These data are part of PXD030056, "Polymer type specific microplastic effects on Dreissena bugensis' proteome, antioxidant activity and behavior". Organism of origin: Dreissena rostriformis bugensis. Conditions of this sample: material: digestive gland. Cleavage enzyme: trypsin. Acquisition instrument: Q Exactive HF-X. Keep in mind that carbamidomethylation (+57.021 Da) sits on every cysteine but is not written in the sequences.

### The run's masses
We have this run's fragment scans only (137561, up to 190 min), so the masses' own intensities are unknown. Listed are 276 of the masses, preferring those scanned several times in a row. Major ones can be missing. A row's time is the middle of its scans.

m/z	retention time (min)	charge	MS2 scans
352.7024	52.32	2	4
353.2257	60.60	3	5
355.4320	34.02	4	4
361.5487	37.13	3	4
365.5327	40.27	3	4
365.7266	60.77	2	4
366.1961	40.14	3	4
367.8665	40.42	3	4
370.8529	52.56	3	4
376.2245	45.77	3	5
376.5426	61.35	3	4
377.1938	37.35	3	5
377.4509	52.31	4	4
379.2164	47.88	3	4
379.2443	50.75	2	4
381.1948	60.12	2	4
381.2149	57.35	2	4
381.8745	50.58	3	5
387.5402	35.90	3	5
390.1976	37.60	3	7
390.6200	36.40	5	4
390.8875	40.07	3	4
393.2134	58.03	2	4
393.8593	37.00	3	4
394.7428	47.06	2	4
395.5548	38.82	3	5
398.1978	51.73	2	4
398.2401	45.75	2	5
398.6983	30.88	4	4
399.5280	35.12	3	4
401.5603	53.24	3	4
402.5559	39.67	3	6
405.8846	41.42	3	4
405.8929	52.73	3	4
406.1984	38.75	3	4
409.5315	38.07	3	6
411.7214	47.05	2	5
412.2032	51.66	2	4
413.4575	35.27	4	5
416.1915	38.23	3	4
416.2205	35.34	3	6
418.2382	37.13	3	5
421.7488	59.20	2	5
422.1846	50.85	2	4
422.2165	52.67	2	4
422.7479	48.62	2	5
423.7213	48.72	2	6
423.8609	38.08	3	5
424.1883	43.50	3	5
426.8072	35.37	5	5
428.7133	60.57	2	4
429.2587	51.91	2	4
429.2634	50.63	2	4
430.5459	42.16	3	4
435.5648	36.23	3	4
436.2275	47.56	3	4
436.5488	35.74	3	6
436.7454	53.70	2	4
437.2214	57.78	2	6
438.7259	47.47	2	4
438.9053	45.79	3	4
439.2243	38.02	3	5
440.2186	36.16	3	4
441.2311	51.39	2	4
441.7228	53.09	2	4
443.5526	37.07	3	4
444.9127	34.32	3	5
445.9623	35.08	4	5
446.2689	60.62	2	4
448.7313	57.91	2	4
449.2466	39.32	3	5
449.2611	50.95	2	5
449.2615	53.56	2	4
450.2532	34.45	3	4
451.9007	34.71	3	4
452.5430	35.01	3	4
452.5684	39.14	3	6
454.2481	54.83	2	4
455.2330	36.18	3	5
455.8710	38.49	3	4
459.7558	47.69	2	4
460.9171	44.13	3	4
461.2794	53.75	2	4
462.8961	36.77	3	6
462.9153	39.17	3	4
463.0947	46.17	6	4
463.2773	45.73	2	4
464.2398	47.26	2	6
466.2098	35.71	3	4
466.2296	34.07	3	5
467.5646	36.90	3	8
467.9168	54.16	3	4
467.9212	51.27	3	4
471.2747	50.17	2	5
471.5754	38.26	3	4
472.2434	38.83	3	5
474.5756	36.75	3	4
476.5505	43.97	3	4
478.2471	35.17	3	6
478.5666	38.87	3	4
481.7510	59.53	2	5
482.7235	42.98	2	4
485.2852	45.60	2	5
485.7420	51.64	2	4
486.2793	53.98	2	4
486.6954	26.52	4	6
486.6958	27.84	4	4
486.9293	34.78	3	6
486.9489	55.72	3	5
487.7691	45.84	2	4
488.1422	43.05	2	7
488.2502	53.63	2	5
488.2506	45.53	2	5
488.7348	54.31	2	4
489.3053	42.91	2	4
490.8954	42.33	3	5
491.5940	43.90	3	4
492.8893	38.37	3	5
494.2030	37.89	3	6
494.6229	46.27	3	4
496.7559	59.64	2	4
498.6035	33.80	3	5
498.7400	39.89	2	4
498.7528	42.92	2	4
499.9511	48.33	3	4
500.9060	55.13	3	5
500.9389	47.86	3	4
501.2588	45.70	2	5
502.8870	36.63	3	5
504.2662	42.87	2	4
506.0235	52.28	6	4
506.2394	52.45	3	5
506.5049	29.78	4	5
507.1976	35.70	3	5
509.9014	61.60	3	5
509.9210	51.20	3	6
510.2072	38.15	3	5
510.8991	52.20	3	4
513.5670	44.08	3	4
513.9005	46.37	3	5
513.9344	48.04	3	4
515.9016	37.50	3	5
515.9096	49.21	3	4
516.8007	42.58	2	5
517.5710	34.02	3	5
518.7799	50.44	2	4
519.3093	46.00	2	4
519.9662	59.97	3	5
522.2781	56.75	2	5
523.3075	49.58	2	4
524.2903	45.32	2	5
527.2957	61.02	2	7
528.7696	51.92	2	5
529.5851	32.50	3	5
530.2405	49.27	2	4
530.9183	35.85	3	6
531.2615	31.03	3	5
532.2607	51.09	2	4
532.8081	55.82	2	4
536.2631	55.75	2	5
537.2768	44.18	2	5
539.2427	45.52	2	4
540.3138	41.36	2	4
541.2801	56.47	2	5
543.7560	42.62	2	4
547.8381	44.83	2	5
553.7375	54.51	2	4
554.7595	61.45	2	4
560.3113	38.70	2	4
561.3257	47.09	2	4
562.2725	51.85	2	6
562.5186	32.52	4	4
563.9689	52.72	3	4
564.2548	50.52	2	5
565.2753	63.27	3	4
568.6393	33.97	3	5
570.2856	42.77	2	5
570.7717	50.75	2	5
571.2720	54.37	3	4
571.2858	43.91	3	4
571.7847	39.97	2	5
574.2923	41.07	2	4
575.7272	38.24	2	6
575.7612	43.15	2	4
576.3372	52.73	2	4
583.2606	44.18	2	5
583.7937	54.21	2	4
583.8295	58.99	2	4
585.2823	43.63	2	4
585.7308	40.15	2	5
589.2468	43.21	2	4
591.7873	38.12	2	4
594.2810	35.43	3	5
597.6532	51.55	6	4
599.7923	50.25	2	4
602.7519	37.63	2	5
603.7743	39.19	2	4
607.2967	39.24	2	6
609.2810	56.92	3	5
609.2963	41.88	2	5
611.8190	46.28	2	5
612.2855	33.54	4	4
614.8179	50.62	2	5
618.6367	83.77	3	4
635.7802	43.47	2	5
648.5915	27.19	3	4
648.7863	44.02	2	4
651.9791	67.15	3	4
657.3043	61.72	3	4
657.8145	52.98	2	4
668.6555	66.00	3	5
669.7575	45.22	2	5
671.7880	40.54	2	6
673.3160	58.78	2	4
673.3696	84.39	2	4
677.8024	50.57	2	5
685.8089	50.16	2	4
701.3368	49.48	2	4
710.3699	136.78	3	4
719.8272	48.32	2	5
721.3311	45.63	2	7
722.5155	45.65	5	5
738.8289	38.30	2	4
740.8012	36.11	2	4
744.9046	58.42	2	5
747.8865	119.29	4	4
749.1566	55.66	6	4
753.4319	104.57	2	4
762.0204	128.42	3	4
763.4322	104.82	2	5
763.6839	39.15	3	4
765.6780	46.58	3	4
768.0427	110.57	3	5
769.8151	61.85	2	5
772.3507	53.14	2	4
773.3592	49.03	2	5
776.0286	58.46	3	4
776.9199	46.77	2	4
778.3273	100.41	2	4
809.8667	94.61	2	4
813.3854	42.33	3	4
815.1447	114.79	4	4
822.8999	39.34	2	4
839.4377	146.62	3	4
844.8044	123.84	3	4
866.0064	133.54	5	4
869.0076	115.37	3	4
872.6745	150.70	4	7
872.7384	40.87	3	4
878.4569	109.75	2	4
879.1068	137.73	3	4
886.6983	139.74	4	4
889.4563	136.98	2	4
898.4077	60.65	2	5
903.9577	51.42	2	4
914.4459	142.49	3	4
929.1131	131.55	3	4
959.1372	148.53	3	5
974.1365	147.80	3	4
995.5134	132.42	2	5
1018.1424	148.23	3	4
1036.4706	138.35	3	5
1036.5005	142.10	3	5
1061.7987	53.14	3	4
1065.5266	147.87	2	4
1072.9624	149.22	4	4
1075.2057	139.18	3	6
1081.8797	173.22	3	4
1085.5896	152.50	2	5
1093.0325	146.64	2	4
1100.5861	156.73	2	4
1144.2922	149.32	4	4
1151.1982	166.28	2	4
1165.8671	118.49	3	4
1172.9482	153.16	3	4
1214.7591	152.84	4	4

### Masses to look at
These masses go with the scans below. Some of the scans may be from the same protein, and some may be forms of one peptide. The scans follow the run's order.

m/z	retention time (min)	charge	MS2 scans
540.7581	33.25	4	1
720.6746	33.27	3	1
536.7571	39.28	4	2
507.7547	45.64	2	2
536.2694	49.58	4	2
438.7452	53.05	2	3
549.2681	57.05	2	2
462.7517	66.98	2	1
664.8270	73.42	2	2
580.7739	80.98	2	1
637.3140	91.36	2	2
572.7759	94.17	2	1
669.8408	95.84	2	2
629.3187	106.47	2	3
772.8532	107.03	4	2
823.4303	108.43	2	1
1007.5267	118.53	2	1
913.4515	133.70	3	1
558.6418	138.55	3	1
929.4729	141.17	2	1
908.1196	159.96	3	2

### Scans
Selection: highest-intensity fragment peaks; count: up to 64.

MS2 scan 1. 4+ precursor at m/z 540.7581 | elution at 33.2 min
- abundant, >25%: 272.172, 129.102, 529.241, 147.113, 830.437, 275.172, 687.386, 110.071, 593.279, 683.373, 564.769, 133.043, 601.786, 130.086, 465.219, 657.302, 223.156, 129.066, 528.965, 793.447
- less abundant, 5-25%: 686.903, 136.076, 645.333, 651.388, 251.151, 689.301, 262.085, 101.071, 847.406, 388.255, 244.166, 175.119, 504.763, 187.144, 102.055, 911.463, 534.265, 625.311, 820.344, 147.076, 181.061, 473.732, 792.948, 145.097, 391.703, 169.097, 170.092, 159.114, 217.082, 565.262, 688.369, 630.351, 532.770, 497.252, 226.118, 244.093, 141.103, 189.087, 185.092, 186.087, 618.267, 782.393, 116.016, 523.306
Top candidate: M(ox)REIVHM(ox)QAGQCGNQIGAK [secure, 99%]
Source protein: a variant or close relative of Tubulin beta chain (DPMN_108110, A0A9D4K891, Dreissena polymorpha)
Annotation: immonium Q (101.071); immonium E (102.055); immonium H (110.071); y1-H2O (129.102); y1-NH3 (130.086); immonium C(cam) (133.043); y1 (147.113); y3 (275.172); y4 (388.255); b6^2 (391.703); b7^2 (465.219); internal-IVHM(ox) (497.252); b8^2 (529.241); b9^2 (564.769); b10^2 (593.279); y6 (630.351); b5 (645.333); b11^2 (657.302); y7 (687.386); b6 (782.393); y8 (847.406)

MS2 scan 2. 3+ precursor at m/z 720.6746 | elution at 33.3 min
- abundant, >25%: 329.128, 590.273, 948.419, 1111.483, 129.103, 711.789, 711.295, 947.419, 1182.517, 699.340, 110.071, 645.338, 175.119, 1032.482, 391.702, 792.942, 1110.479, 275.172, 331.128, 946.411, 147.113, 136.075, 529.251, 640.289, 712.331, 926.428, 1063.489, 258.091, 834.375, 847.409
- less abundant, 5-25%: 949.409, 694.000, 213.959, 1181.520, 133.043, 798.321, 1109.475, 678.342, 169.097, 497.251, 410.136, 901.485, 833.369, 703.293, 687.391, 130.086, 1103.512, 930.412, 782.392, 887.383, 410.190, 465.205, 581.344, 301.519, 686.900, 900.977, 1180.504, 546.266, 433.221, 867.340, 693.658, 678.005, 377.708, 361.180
The same neutral mass as scan 1, in a different charge state and at about the same time. The peaks in common include that scan's b5, b6, b6^2, b8^2, y1, y3, y7 and y8.
Top candidate: M(ox)REIVHM(ox)QAGQCGNQIGAK [secure, 99%]
Source protein: a variant or close relative of Tubulin beta chain (DPMN_108110, A0A9D4K891, Dreissena polymorpha)
Annotation: immonium H (110.071); y1-H2O (129.103); y1-NH3 (130.086); immonium C(cam) (133.043); y1 (147.113); y3 (275.172); b6^2 (391.702); internal-IVHM(ox) (497.251); b8^2 (529.251); b4 (546.266); b5-CH4SO (581.344); b5 (645.338); y7 (687.391); precursor-CH4SO^3 (699.340); b6 (782.392); y8 (847.409); y10 (1032.482); y11 (1103.512); b9-NH3 (1111.483)
Probable co-eluting peptide: CPAYNNQPASCR/2 at m/z 719.30, with y1 (175.119); b2 (258.091); b3 (329.128); y5 (590.273); y8 (946.411); y9 (1109.475)

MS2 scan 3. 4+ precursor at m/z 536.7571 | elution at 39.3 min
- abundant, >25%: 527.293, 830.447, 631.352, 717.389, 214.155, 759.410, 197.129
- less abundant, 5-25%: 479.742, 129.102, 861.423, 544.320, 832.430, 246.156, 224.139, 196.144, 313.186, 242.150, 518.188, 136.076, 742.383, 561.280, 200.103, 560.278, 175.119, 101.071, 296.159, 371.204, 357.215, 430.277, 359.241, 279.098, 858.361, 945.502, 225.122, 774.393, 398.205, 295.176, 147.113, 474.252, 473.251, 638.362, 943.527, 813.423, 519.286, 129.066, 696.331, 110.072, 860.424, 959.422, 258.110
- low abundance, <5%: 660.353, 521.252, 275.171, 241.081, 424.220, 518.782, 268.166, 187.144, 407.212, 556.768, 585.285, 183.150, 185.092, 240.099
Top candidate: MREIVHM(ox)QAGQCGNQIGAK [uncertain, 45%] or M(ox)REIVHMQAGQCGNQIGAK [outside chance, 25%]
These differ only in where the modification sits.
Source protein: a variant or close relative of Tubulin beta chain (DPMN_108110, A0A9D4K891, Dreissena polymorpha), if the peptide is right
Annotation under the best match: immonium Q (101.071); immonium H (110.072); y1-H2O (129.102); y1 (147.113); y3 (275.171); b8^2 (521.252); b9^2 (556.768); b10^2 (585.285)
Probable co-eluting peptide: QLAQSNAIAR/2 at m/z 536.30, with y1 (175.119); b2 (242.150); y2 (246.156); b3 (313.186); y3 (359.241); y4 (430.277); y5 (544.320); y6 (631.352); y7 (759.410); y8 (830.447); y9 (943.527)

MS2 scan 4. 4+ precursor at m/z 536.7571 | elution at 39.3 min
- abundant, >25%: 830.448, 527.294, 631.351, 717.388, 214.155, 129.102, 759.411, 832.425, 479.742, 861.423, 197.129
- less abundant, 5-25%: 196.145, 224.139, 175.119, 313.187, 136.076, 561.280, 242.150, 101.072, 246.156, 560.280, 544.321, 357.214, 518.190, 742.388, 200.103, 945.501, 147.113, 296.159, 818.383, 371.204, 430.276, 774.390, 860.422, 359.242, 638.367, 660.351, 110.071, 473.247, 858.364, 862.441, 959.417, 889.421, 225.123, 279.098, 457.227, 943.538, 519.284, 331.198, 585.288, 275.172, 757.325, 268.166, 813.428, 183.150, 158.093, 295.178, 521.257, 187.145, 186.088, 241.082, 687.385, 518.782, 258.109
Against scan 2, the neutral mass is about 16.00 Da lighter. The peaks in common include that scan's y1, y3 and y7. Shifted by that mass, divided by the ion's charge: scan 2's b8^2 to 521.257.
Top candidate: MREIVHM(ox)QAGQCGNQIGAK [uncertain, 55%] or M(ox)REIVHMQAGQCGNQIGAK [outside chance, 35%]
These differ only in where the modification sits.
Source protein: a variant or close relative of Tubulin beta chain (DPMN_108110, A0A9D4K891, Dreissena polymorpha)
Annotation under the best match: immonium Q (101.072); immonium H (110.071); y1-H2O (129.102); y1 (147.113); y3 (275.172); b7^2 (457.227); b8^2 (521.257); b10^2 (585.288); y7 (687.385)

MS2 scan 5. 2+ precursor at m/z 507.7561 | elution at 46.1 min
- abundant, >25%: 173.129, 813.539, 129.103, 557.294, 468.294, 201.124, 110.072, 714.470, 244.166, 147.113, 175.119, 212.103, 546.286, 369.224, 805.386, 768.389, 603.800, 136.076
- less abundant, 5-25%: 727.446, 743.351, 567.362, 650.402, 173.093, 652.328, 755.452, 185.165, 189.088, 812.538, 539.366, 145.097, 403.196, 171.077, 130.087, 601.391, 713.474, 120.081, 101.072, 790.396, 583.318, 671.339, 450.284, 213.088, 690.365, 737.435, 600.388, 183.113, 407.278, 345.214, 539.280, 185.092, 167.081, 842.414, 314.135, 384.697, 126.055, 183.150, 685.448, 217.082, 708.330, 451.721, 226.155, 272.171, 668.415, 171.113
Top candidate: TAVCDVPPR [secure, 99%]
Source protein: a variant or close relative of Tubulin beta chain (DPMN_108110, A0A9D4K891, Dreissena polymorpha)
Annotation: a2 (145.097); b2 (173.093); y1 (175.119); a3 (244.166); y2 (272.171); y3 (369.224); y4-H2O (450.284); y4 (468.294); y5 (583.318); b7 (743.351); y7 (842.414)
Probable co-eluting peptide: RPITVTSPNPDTPK/3 at m/z 508.28, with y1 (147.113); y3 (345.214); y5 (557.294); b5 (567.362); y6 (671.339); y7 (768.389)

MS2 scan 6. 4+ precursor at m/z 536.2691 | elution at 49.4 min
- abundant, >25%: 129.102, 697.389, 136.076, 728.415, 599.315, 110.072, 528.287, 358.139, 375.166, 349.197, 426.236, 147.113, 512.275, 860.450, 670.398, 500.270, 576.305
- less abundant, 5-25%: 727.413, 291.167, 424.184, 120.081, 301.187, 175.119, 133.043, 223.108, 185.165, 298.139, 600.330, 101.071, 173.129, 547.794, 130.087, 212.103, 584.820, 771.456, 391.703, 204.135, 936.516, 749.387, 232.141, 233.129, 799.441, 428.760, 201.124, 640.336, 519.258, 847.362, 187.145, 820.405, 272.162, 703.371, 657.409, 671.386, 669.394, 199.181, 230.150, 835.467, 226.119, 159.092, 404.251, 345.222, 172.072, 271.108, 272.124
Top candidate: M(ox)REIVHIQAGQCGNQIGSK [secure, 99%]
Source protein: a variant or close relative of Tubulin beta chain (DPMN_108110, A0A9D4K891, Dreissena polymorpha)
Annotation: immonium Q (101.071); immonium H (110.072); y1-H2O (129.102); y1-NH3 (130.087); immonium C(cam) (133.043); y1 (147.113); y3 (291.167); b6^2 (391.703); y4 (404.251); b8^2 (512.275); b9^2 (547.794); b10^2 (576.305); b11^2 (640.336); y7 (703.371)

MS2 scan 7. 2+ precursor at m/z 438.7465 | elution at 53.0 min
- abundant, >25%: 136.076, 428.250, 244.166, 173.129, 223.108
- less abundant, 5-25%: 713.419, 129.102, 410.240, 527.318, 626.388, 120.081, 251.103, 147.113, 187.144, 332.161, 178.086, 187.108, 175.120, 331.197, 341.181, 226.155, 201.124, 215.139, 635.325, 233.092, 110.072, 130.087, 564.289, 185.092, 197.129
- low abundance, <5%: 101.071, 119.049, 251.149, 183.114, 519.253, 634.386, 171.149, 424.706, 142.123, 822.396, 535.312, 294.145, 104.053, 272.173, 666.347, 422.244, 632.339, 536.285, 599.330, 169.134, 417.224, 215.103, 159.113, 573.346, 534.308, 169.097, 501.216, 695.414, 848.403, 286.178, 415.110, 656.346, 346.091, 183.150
Top candidate: YSVVPSPK [secure, 99%]
Source protein: a variant or close relative of Tubulin beta chain (DPMN_108110, A0A9D4K891, Dreissena polymorpha)
Annotation: y1-H2O (129.102); y1-NH3 (130.087); immonium Y (136.076); y1 (147.113); internal-SV-CO (159.113); internal-SV-H2O (169.097); internal-VP-CO (169.134); internal-PS (185.092); internal-SV (187.108); internal-VP (197.129); a2 (223.108); y2-H2O (226.155); b2-H2O (233.092); y2 (244.166); b2 (251.103); internal-SVV (286.178); y3 (331.197); b3-H2O (332.161); y4-H2O (410.240); y4 (428.250); y5 (527.318); y6 (626.388); y7-H2O (695.414); y7 (713.419)

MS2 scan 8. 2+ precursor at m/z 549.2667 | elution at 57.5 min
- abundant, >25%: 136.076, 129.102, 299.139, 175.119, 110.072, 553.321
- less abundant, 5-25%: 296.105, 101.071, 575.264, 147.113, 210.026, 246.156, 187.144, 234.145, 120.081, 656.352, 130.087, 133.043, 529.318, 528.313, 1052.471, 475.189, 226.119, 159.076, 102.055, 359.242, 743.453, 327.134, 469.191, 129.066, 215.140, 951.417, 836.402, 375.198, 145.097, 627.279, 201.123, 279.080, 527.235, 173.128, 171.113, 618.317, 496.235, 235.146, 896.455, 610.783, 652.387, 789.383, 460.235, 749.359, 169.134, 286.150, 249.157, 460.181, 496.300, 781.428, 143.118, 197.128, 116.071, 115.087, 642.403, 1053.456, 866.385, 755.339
Top candidate: LTQQMFDSK [secure, 99%]
Source protein: a variant or close relative of Tubulin beta chain (DPMN_108110, A0A9D4K891, Dreissena polymorpha)
Annotation: immonium Q (101.071); immonium F (120.081); y1-H2O (129.102); y1-NH3 (130.087); y1 (147.113); a2 (187.144); b2-H2O (197.128); b2 (215.140); y2 (234.145); y4 (496.235); y5 (627.279); b6 (749.359); y6 (755.339); y7-NH3 (866.385); b8 (951.417)

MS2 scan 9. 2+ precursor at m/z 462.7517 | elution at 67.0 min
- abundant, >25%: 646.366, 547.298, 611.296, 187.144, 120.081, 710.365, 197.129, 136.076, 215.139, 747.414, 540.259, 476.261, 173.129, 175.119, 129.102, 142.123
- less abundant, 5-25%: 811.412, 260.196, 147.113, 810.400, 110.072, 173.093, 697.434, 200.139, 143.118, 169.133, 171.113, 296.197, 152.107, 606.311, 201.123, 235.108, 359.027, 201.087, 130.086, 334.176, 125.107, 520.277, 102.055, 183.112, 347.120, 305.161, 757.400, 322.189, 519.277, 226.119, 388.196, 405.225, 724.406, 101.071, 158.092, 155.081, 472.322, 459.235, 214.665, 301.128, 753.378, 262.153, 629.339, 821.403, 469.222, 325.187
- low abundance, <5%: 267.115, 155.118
Top candidate: LTVAAM(ox)FR [secure, 99%]
Source protein: a variant or close relative of Tubulin beta chain (DPMN_108110, A0A9D4K891, Dreissena polymorpha)
Annotation: immonium F (120.081); y1-NH3 (158.092); y1 (175.119); a2 (187.144); b2-H2O (197.129); b2 (215.139); b3-H2O (296.197); y2-NH3 (305.161); y2 (322.189); y3-CH4SO (405.225); y3 (469.222); y4-CH4SO (476.261); y4 (540.259); y5-CH4SO (547.298); y5 (611.296); y6-CH4SO (646.366); y6 (710.365); y7-CH4SO (747.414); y7 (811.412)

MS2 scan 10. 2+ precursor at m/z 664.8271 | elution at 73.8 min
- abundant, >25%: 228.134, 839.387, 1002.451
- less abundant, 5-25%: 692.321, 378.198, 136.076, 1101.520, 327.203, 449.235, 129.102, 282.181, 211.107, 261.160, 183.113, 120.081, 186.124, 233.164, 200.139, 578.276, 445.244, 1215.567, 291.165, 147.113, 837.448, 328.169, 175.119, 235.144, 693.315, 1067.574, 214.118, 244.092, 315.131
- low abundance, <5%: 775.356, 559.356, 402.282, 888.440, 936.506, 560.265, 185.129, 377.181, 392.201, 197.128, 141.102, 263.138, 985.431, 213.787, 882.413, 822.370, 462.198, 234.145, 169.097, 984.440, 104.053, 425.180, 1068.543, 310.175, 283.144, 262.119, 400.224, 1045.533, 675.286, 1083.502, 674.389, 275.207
Top candidate: INVYFNEASGSK [secure, 99%]
Source protein: a variant or close relative of Tubulin beta chain (DPMN_108110, A0A9D4K891, Dreissena polymorpha)
Annotation: immonium F (120.081); y1-H2O (129.102); immonium Y (136.076); y1 (147.113); internal-NV-CO (186.124); a2 (200.139); b2-NH3 (211.107); internal-NV (214.118); b2 (228.134); y2 (234.145); internal-VY-CO (235.144); internal-NE (244.092); internal-FN (262.119); internal-VY (263.138); y3 (291.165); b3-NH3 (310.175); internal-NEA (315.131); b3 (327.203); internal-NVY (377.181); y4 (378.198); internal-YFN (425.180); y5 (449.235); internal-FNEA (462.198); y6-H2O (560.265); y6 (578.276); y7 (692.321); y8-NH3 (822.370); y8 (839.387); y9-H2O (984.440); y9-NH3 (985.431); y9 (1002.451); y10-H2O (1083.502); y10 (1101.520); y11 (1215.567)

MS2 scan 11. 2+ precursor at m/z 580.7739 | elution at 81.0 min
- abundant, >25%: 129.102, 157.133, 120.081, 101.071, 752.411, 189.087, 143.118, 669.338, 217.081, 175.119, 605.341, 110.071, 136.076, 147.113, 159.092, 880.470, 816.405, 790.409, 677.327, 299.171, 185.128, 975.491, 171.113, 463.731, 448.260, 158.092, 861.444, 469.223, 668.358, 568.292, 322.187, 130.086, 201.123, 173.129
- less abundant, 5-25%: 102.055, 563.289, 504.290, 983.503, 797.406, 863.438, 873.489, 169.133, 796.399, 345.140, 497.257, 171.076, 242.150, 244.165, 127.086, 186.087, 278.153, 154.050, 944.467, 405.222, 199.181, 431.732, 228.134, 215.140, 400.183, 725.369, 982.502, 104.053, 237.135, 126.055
Top candidate: SEQFTVM(ox)FR [secure, 99%]
Source protein: a variant or close relative of Tubulin beta chain (DPMN_108110, A0A9D4K891, Dreissena polymorpha)
Annotation: immonium Q (101.071); immonium E (102.055); immonium M (104.053); immonium F (120.081); y1-NH3 (158.092); y1 (175.119); a2 (189.087); b2 (217.081); y2 (322.187); b3 (345.140); y3-CH4SO (405.222); y7-H2O^2 (463.731); y3 (469.223); y4-CH4SO (504.290); y4 (568.292); y5-CH4SO (605.341); y5 (669.338); y6-CH4SO (752.411); y6 (816.405); y7-CH4SO (880.470); y7 (944.467)

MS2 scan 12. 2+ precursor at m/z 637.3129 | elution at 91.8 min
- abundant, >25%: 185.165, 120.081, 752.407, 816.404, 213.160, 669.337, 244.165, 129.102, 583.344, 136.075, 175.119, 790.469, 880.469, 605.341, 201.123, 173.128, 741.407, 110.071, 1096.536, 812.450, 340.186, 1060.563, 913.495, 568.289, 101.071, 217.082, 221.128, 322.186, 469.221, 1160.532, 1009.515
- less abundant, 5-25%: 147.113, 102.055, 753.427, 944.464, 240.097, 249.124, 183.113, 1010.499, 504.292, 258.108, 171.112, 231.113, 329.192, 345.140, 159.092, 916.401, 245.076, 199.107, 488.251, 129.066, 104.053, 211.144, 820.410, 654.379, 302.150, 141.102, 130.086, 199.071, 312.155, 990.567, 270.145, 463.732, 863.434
Compared with scan 11, the neutral mass is about 113.08 Da heavier. Recurring here: that scan's y1, y2, y3, y4, y5, y6 and y7.
Top candidate: ISEQFTVM(ox)FR [secure, 99%]
Source protein: a variant or close relative of Tubulin beta chain (DPMN_108110, A0A9D4K891, Dreissena polymorpha)
Annotation: immonium Q (101.071); immonium E (102.055); immonium M (104.053); immonium F (120.081); a2 (173.128); y1 (175.119); b2-H2O (183.113); b2 (201.123); b3-H2O (312.155); y2 (322.186); internal-SEQ (345.140); y7-H2O^2 (463.732); y3 (469.221); y4-CH4SO (504.292); y4 (568.289); y5-CH4SO (605.341); y5 (669.337); y6-CH4SO (752.407); y6 (816.404); y7-CH4SO (880.469); y7 (944.464); y9-CH4SO (1096.536); y9 (1160.532)

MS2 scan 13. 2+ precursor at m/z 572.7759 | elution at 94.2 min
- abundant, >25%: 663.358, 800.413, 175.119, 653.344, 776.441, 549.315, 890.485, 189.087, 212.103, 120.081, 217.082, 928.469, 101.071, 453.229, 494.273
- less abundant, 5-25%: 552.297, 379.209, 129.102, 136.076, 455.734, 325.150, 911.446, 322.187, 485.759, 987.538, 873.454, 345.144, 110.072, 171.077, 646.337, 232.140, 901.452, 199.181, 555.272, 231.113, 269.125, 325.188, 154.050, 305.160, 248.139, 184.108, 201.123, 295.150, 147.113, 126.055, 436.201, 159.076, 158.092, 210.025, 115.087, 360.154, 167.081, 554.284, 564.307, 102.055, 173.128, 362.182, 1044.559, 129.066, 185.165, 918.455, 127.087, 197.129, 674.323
Relative to scan 11, this peptide measures about 16.00 Da lighter. Recurring here: that scan's b2, b3, y1 and y2. Moved by the same mass: scan 11's y3 to 453.229, y4 to 552.297, y5 to 653.344, y6 to 800.413, y7 to 928.469.
Top candidate: SEQFTVMFR [secure, 99%]
Source protein: a variant or close relative of Tubulin beta chain (DPMN_108110, A0A9D4K891, Dreissena polymorpha)
Annotation: immonium Q (101.071); immonium E (102.055); immonium F (120.081); y1-NH3 (158.092); y1 (175.119); a2 (189.087); b2 (217.082); y2-NH3 (305.160); y2 (322.187); b3 (345.144); y3-NH3 (436.201); y3 (453.229); y7-H2O^2 (455.734); y4 (552.297); y5 (653.344); y6 (800.413); y7-NH3 (911.446); y7 (928.469)

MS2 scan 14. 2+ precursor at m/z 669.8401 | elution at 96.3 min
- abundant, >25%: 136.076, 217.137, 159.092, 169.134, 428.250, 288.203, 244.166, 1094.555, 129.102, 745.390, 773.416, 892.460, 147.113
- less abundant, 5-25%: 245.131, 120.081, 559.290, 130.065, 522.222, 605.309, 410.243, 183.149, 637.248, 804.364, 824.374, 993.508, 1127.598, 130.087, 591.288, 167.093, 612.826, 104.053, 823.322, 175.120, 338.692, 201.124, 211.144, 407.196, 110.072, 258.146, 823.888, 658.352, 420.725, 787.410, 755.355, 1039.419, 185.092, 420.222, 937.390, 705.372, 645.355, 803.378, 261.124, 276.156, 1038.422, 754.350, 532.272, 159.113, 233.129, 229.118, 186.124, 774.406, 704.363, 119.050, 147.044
Top candidate: IMTTFSVMPSPK [secure, 99%]
Source protein: a variant or close relative of Tubulin beta chain (DPMN_108110, A0A9D4K891, Dreissena polymorpha)
Annotation: immonium M (104.053); immonium F (120.081); y1-H2O (129.102); y1-NH3 (130.087); y1 (147.113); a2 (217.137); y2 (244.166); b2 (245.131); y4-H2O (410.243); y4 (428.250); y5 (559.290); y6 (658.352); y7 (745.390); y8 (892.460); y9 (993.508); y10 (1094.555)

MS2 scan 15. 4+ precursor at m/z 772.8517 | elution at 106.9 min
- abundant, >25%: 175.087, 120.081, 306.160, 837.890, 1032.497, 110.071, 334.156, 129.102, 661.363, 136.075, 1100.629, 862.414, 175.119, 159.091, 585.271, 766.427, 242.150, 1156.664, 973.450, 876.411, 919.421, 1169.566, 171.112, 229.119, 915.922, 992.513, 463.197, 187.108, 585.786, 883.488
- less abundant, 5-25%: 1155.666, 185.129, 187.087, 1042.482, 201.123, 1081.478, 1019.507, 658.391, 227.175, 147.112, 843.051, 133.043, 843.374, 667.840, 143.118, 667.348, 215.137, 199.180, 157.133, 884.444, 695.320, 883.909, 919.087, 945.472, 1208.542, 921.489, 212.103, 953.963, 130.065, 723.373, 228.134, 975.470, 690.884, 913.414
Top candidate: FWEVISDEHGVDPTGSYHGDSDLQLER [probable, 90%]
Source protein: a variant or close relative of Tubulin beta chain (DPMN_108110, A0A9D4K891, Dreissena polymorpha)
Annotation: immonium H (110.071); immonium F (120.081); immonium Y (136.075); immonium W (159.091); y1 (175.119); a2 (306.160); b2 (334.156); b3 (463.197); y5 (658.391); y15^2 (837.890); y23^3 (843.051); y25^3 (919.087); y25^3 iso1 (919.421); y18^2 (973.450); y8 (975.470); y9 (1032.497); y10 (1169.566)

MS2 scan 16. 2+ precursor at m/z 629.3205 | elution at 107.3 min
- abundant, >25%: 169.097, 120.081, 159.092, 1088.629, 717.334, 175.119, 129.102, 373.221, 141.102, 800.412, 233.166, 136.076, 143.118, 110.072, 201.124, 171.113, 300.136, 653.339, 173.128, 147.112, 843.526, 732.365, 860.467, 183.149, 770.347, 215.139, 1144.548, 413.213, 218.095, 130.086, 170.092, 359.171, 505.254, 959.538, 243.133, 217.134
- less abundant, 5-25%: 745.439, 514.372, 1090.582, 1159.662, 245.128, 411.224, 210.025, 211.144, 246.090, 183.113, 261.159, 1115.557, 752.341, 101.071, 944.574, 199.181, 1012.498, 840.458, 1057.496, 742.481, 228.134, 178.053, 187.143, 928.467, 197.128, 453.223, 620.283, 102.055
Against scan 12, the neutral mass is about 15.98 Da lighter. The peaks in common include that scan's b2 and y1. Shifted by that mass: scan 12's y5 to 653.339, y6 to 800.412, y7 to 928.467, y9 to 1144.548.
Top candidate: ISEQFTVMFR [secure, 99%]
Source protein: a variant or close relative of Tubulin beta chain (DPMN_108110, A0A9D4K891, Dreissena polymorpha)
Annotation: immonium Q (101.071); immonium E (102.055); immonium F (120.081); a2 (173.128); y1 (175.119); b2-H2O (183.113); b2 (201.124); y3 (453.223); y5 (653.339); y6 (800.412); y7 (928.467); y8 (1057.496); y9 (1144.548)
Probable co-eluting peptide: VAGSTTIDILLR/2 at m/z 629.87, with b2 (171.113); b3 (228.134); y4 (514.372); y6 (742.481); y7 (843.526); y8 (944.574); y10 (1088.629); y11 (1159.662)

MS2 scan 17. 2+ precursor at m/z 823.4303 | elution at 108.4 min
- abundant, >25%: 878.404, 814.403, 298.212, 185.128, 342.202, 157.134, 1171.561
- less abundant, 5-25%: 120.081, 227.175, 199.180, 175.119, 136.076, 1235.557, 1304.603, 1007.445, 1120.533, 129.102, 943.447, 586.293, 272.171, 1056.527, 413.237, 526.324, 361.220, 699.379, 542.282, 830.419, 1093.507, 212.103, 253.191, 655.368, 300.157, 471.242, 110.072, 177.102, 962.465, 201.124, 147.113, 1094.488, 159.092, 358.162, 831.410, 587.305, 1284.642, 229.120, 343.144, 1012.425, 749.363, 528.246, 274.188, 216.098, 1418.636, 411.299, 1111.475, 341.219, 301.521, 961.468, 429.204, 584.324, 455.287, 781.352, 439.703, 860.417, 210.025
Top candidate: AILLDLEPGTM(ox)DSVR [secure, 99%]
Source protein: a variant or close relative of Tubulin beta chain (DPMN_108110, A0A9D4K891, Dreissena polymorpha)
Annotation: a2 (157.134); y1 (175.119); b2 (185.128); y2 (274.188); b3 (298.212); internal-LLD (342.202); internal-DLE (358.162); y3 (361.220); b4 (411.299); y8^2 (439.703); internal-ILLD (455.287); internal-LDLE (471.242); b5 (526.324); y7 (781.352); y8-CH4SO (814.403); y8 (878.404); y9-CH4SO (943.447); y9 (1007.445); y10-CH4SO (1056.527); y10 (1120.533); y11-CH4SO (1171.561); y11 (1235.557); y12-CH4SO (1284.642)
Probable co-eluting peptide: LINPNMMMLGQEPR/2 at m/z 822.41, with b2 (227.175); y2 (272.171); b3 (341.219); y5 (586.293); y6 (699.379); y7 (830.419)

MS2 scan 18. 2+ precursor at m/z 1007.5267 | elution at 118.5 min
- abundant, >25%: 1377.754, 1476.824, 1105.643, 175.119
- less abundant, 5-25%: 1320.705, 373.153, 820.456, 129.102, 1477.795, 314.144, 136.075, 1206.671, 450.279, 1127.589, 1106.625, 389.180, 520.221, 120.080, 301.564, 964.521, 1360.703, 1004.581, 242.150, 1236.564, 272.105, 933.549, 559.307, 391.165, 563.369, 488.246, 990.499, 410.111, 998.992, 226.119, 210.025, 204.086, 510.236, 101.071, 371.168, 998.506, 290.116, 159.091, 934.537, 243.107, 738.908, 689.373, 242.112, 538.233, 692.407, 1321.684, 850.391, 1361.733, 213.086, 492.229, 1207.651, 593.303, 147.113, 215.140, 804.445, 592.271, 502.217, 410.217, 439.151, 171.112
Top candidate: MSATFVGNTTAIQEIFKR [secure, 99%]
Source protein: a variant or close relative of Tubulin beta chain (DPMN_108110, A0A9D4K891, Dreissena polymorpha)
Annotation: immonium Q (101.071); immonium F (120.080); y1 (175.119); internal-IQ (242.150); b3-H2O (272.105); b3 (290.116); b4-H2O (373.153); b4 (391.165); y3 (450.279); a5 (510.236); b5-H2O (520.221); b5 (538.233); y4 (563.369); y12^2 (689.373); y5 (692.407); y13^2 (738.908); y6 (820.456); y7 (933.549); precursor-H2O^2 (998.506); precursor-NH3^2 (998.992); y8 (1004.581); y9 (1105.643); y10 (1206.671); y11 (1320.705); y12-NH3 (1360.703); y12 (1377.754); y13 (1476.824)

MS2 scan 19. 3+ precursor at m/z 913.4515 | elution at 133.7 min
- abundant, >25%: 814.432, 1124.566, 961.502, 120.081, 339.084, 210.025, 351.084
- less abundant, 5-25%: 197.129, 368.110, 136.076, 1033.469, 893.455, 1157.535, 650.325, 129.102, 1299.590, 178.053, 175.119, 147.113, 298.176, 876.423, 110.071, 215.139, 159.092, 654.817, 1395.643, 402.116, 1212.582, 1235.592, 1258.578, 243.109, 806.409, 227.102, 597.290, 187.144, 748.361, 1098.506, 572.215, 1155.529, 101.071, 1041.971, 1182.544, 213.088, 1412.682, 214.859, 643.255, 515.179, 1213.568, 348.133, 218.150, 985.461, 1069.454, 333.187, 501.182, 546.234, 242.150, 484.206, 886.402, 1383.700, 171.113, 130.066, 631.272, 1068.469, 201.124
Top candidate: LTTPTYGDLNHLISATM(ox)SGVTTCLR [probable, 90%]
Source protein: a variant or close relative of Tubulin beta chain (DPMN_108110, A0A9D4K891, Dreissena polymorpha)
Annotation: immonium H (110.071); immonium Y (136.076); y1 (175.119); a2 (187.144); b2-H2O (197.129); b2 (215.139); b3-H2O (298.176); y5 (650.325); y7 (806.409); y8-NH3 (876.423); y8 (893.455); y11 (1212.582); b11 (1213.568); y12 (1299.590); y13-NH3 (1395.643); y13 (1412.682)

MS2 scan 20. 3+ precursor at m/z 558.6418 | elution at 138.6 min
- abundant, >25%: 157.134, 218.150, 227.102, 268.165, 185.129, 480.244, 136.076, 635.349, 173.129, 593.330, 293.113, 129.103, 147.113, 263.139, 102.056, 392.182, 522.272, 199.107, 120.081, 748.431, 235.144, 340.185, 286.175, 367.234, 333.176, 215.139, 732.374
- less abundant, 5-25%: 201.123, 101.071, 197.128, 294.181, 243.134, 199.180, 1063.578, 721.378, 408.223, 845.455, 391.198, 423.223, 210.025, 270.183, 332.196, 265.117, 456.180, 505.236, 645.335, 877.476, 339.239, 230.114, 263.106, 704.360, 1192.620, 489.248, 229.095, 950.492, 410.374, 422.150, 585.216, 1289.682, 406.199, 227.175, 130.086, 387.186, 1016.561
Top candidate: ALTVPELTQQIFDAK [secure, 99%]
Source protein: a variant or close relative of Tubulin beta chain (DPMN_108110, A0A9D4K891, Dreissena polymorpha)
Annotation: immonium Q (101.071); immonium E (102.056); immonium F (120.081); y1-H2O (129.103); y1-NH3 (130.086); y1 (147.113); a2 (157.134); b2 (185.129); y2-NH3 (201.123); y2 (218.150); b3-H2O (268.165); b3 (286.175); y3 (333.176); internal-PEL (340.185); b4-H2O (367.234); y4 (480.244); y5 (593.330); y11^2 (645.335); y6-NH3 (704.360); y6 (721.378); y8 (950.492); y9 (1063.578); y10 (1192.620); y11 (1289.682)

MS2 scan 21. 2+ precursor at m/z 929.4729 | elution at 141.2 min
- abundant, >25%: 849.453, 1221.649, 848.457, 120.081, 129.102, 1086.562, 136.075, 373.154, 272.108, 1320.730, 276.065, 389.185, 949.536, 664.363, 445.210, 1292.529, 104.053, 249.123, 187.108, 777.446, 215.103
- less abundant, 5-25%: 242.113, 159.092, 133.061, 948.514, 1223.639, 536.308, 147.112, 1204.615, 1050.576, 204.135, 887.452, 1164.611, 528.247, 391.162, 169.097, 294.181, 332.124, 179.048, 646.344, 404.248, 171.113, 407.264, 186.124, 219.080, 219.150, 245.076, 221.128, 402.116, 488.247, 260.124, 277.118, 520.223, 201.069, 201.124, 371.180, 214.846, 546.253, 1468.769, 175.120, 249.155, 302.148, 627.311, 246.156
Compared with scan 18, the neutral mass is about 156.11 Da lighter. The peaks in common include scan 18's b4. Shifted by that mass: scan 18's y4 to 407.264 (y3 here), y5 to 536.308 (y4 here), y6 to 664.363 (y5 here), y7 to 777.446 (y6 here), y9 to 949.536 (y8 here).
Top candidate: MSATFVGNTTAIQEIFK [secure, 99%]
Source protein: a variant or close relative of Tubulin beta chain (DPMN_108110, A0A9D4K891, Dreissena polymorpha)
Annotation: immonium M (104.053); immonium F (120.081); y1-H2O (129.102); y1 (147.112); b2-H2O (201.069); b2 (219.080); internal-SAT-H2O (242.113); internal-SAT (260.124); b3-H2O (272.108); y2 (294.181); b4-H2O (373.154); b4 (391.162); y3 (407.264); b5-H2O (520.223); y4 (536.308); y5-H2O (646.344); y5 (664.363); y6 (777.446); y8 (949.536); y9 (1050.576); y10 (1164.611); y11-NH3 (1204.615); y11 (1221.649); y12 (1320.730)

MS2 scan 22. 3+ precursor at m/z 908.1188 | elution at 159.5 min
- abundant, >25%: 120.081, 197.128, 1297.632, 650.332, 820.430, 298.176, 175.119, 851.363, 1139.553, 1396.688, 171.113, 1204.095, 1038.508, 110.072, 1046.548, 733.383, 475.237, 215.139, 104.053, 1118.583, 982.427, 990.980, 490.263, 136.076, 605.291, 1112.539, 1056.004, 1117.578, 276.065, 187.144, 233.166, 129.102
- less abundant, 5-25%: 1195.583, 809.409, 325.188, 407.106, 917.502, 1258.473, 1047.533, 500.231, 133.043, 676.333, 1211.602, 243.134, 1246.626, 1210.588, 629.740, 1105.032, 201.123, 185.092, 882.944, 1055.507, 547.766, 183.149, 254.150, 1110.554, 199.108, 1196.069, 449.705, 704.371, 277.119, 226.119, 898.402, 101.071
Top candidate: LTTPTYGDLNHLVSATMSGITTCLR [probable, 90%]
Source protein: a variant or close relative of Tubulin beta chain (DPMN_108110, A0A9D4K891, Dreissena polymorpha)
Annotation: immonium M (104.053); immonium H (110.072); immonium C(cam) (133.043); immonium Y (136.076); internal-GI (171.113); y1 (175.119); a2 (187.144); b2-H2O (197.128); internal-TP (199.108); b2 (215.139); b3-H2O (298.176); y5 (650.332); b13-H2O^2 (704.371); y7 (820.430); y9 (1038.508); y20^2 (1105.032); y10 (1139.553); b11-H2O (1195.583); y22^2 (1204.095); y11 (1210.588); y11 iso1 (1211.602); y12 (1297.632); y13 (1396.688)

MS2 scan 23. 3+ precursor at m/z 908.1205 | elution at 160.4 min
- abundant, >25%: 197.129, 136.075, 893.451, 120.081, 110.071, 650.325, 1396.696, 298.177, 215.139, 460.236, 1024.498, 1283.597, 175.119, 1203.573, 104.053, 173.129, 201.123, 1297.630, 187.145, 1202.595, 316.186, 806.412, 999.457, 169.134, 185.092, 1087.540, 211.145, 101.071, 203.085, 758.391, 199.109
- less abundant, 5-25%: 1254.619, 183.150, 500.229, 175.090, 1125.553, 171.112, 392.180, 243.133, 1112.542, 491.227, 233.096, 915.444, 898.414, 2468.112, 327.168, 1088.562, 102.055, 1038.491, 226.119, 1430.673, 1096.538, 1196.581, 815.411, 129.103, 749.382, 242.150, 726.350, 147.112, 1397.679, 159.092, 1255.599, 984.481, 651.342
Compared with scan 19, the neutral mass is about 15.99 Da lighter. Shared peaks include that scan's b2, y1, y5, y7 and y8. Moved by the same mass: that scan's y11 to 1196.581, y12 to 1283.597, y13 to 1396.696.
Top candidate: LTTPTYGDLNHLISATMSGVTTCLR [secure, 99%]
Source protein: a variant or close relative of Tubulin beta chain (DPMN_108110, A0A9D4K891, Dreissena polymorpha)
Annotation: immonium M (104.053); immonium H (110.071); immonium Y (136.075); internal-TP-CO (171.112); internal-IS-CO (173.129); y1 (175.119); a2 (187.145); b2-H2O (197.129); internal-TP (199.109); internal-IS (201.123); b2 (215.139); internal-TM (233.096); b3-H2O (298.177); b3 (316.186); y5 (650.325); y7 (806.412); y15-NH3^2 (815.411); y8 (893.451); b17^2 (915.444); y9 (1024.498); b21^2 (1087.540); y20-NH3^2 (1096.538); y10 (1125.553); y11 (1196.581); y23^2 (1254.619); y12 (1283.597); y13 (1396.696)

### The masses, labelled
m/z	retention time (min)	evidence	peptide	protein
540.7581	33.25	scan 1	M(ox)REIVHM(ox)QAGQCGNQIGAK	a variant or close relative of Tubulin beta chain (A0A9D4K891)
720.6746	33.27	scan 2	M(ox)REIVHM(ox)QAGQCGNQIGAK	a variant or close relative of Tubulin beta chain (A0A9D4K891)
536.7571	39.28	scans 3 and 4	MREIVHM(ox)QAGQCGNQIGAK (site uncertain)	a variant or close relative of Tubulin beta chain (A0A9D4K891)
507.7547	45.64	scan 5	TAVCDVPPR	a variant or close relative of Tubulin beta chain (A0A9D4K891)
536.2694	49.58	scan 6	M(ox)REIVHIQAGQCGNQIGSK	a variant or close relative of Tubulin beta chain (A0A9D4K891)
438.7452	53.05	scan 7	YSVVPSPK	a variant or close relative of Tubulin beta chain (A0A9D4K891)
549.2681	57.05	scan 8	LTQQMFDSK	a variant or close relative of Tubulin beta chain (A0A9D4K891)
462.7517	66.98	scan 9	LTVAAM(ox)FR	a variant or close relative of Tubulin beta chain (A0A9D4K891)
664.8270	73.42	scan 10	INVYFNEASGSK	a variant or close relative of Tubulin beta chain (A0A9D4K891)
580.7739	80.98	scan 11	SEQFTVM(ox)FR	a variant or close relative of Tubulin beta chain (A0A9D4K891)
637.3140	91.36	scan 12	ISEQFTVM(ox)FR	a variant or close relative of Tubulin beta chain (A0A9D4K891)
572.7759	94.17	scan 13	SEQFTVMFR	a variant or close relative of Tubulin beta chain (A0A9D4K891)
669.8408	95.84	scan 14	IMTTFSVMPSPK	a variant or close relative of Tubulin beta chain (A0A9D4K891)
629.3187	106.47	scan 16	ISEQFTVMFR	a variant or close relative of Tubulin beta chain (A0A9D4K891)
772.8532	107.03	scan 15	FWEVISDEHGVDPTGSYHGDSDLQLER	a variant or close relative of Tubulin beta chain (A0A9D4K891)
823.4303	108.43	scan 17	AILLDLEPGTM(ox)DSVR	a variant or close relative of Tubulin beta chain (A0A9D4K891)
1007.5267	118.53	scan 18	MSATFVGNTTAIQEIFKR	a variant or close relative of Tubulin beta chain (A0A9D4K891)
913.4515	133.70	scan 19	LTTPTYGDLNHLISATM(ox)SGVTTCLR	a variant or close relative of Tubulin beta chain (A0A9D4K891)
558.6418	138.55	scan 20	ALTVPELTQQIFDAK	a variant or close relative of Tubulin beta chain (A0A9D4K891)
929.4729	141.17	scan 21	MSATFVGNTTAIQEIFK	a variant or close relative of Tubulin beta chain (A0A9D4K891)
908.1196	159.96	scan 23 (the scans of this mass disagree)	LTTPTYGDLNHLISATMSGVTTCLR	a variant or close relative of Tubulin beta chain (A0A9D4K891)

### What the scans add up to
- Scans 1, 2, 4, 5, 6, 7, 8, 9, 10, 11, 12, 13, 14, 15, 16, 17, 18, 19, 20, 21, 22 and 23: 17 peptides of Tubulin beta chain (DPMN_108110, A0A9D4K891, Dreissena polymorpha) or of its close relatives. Scan 3 may belong here too.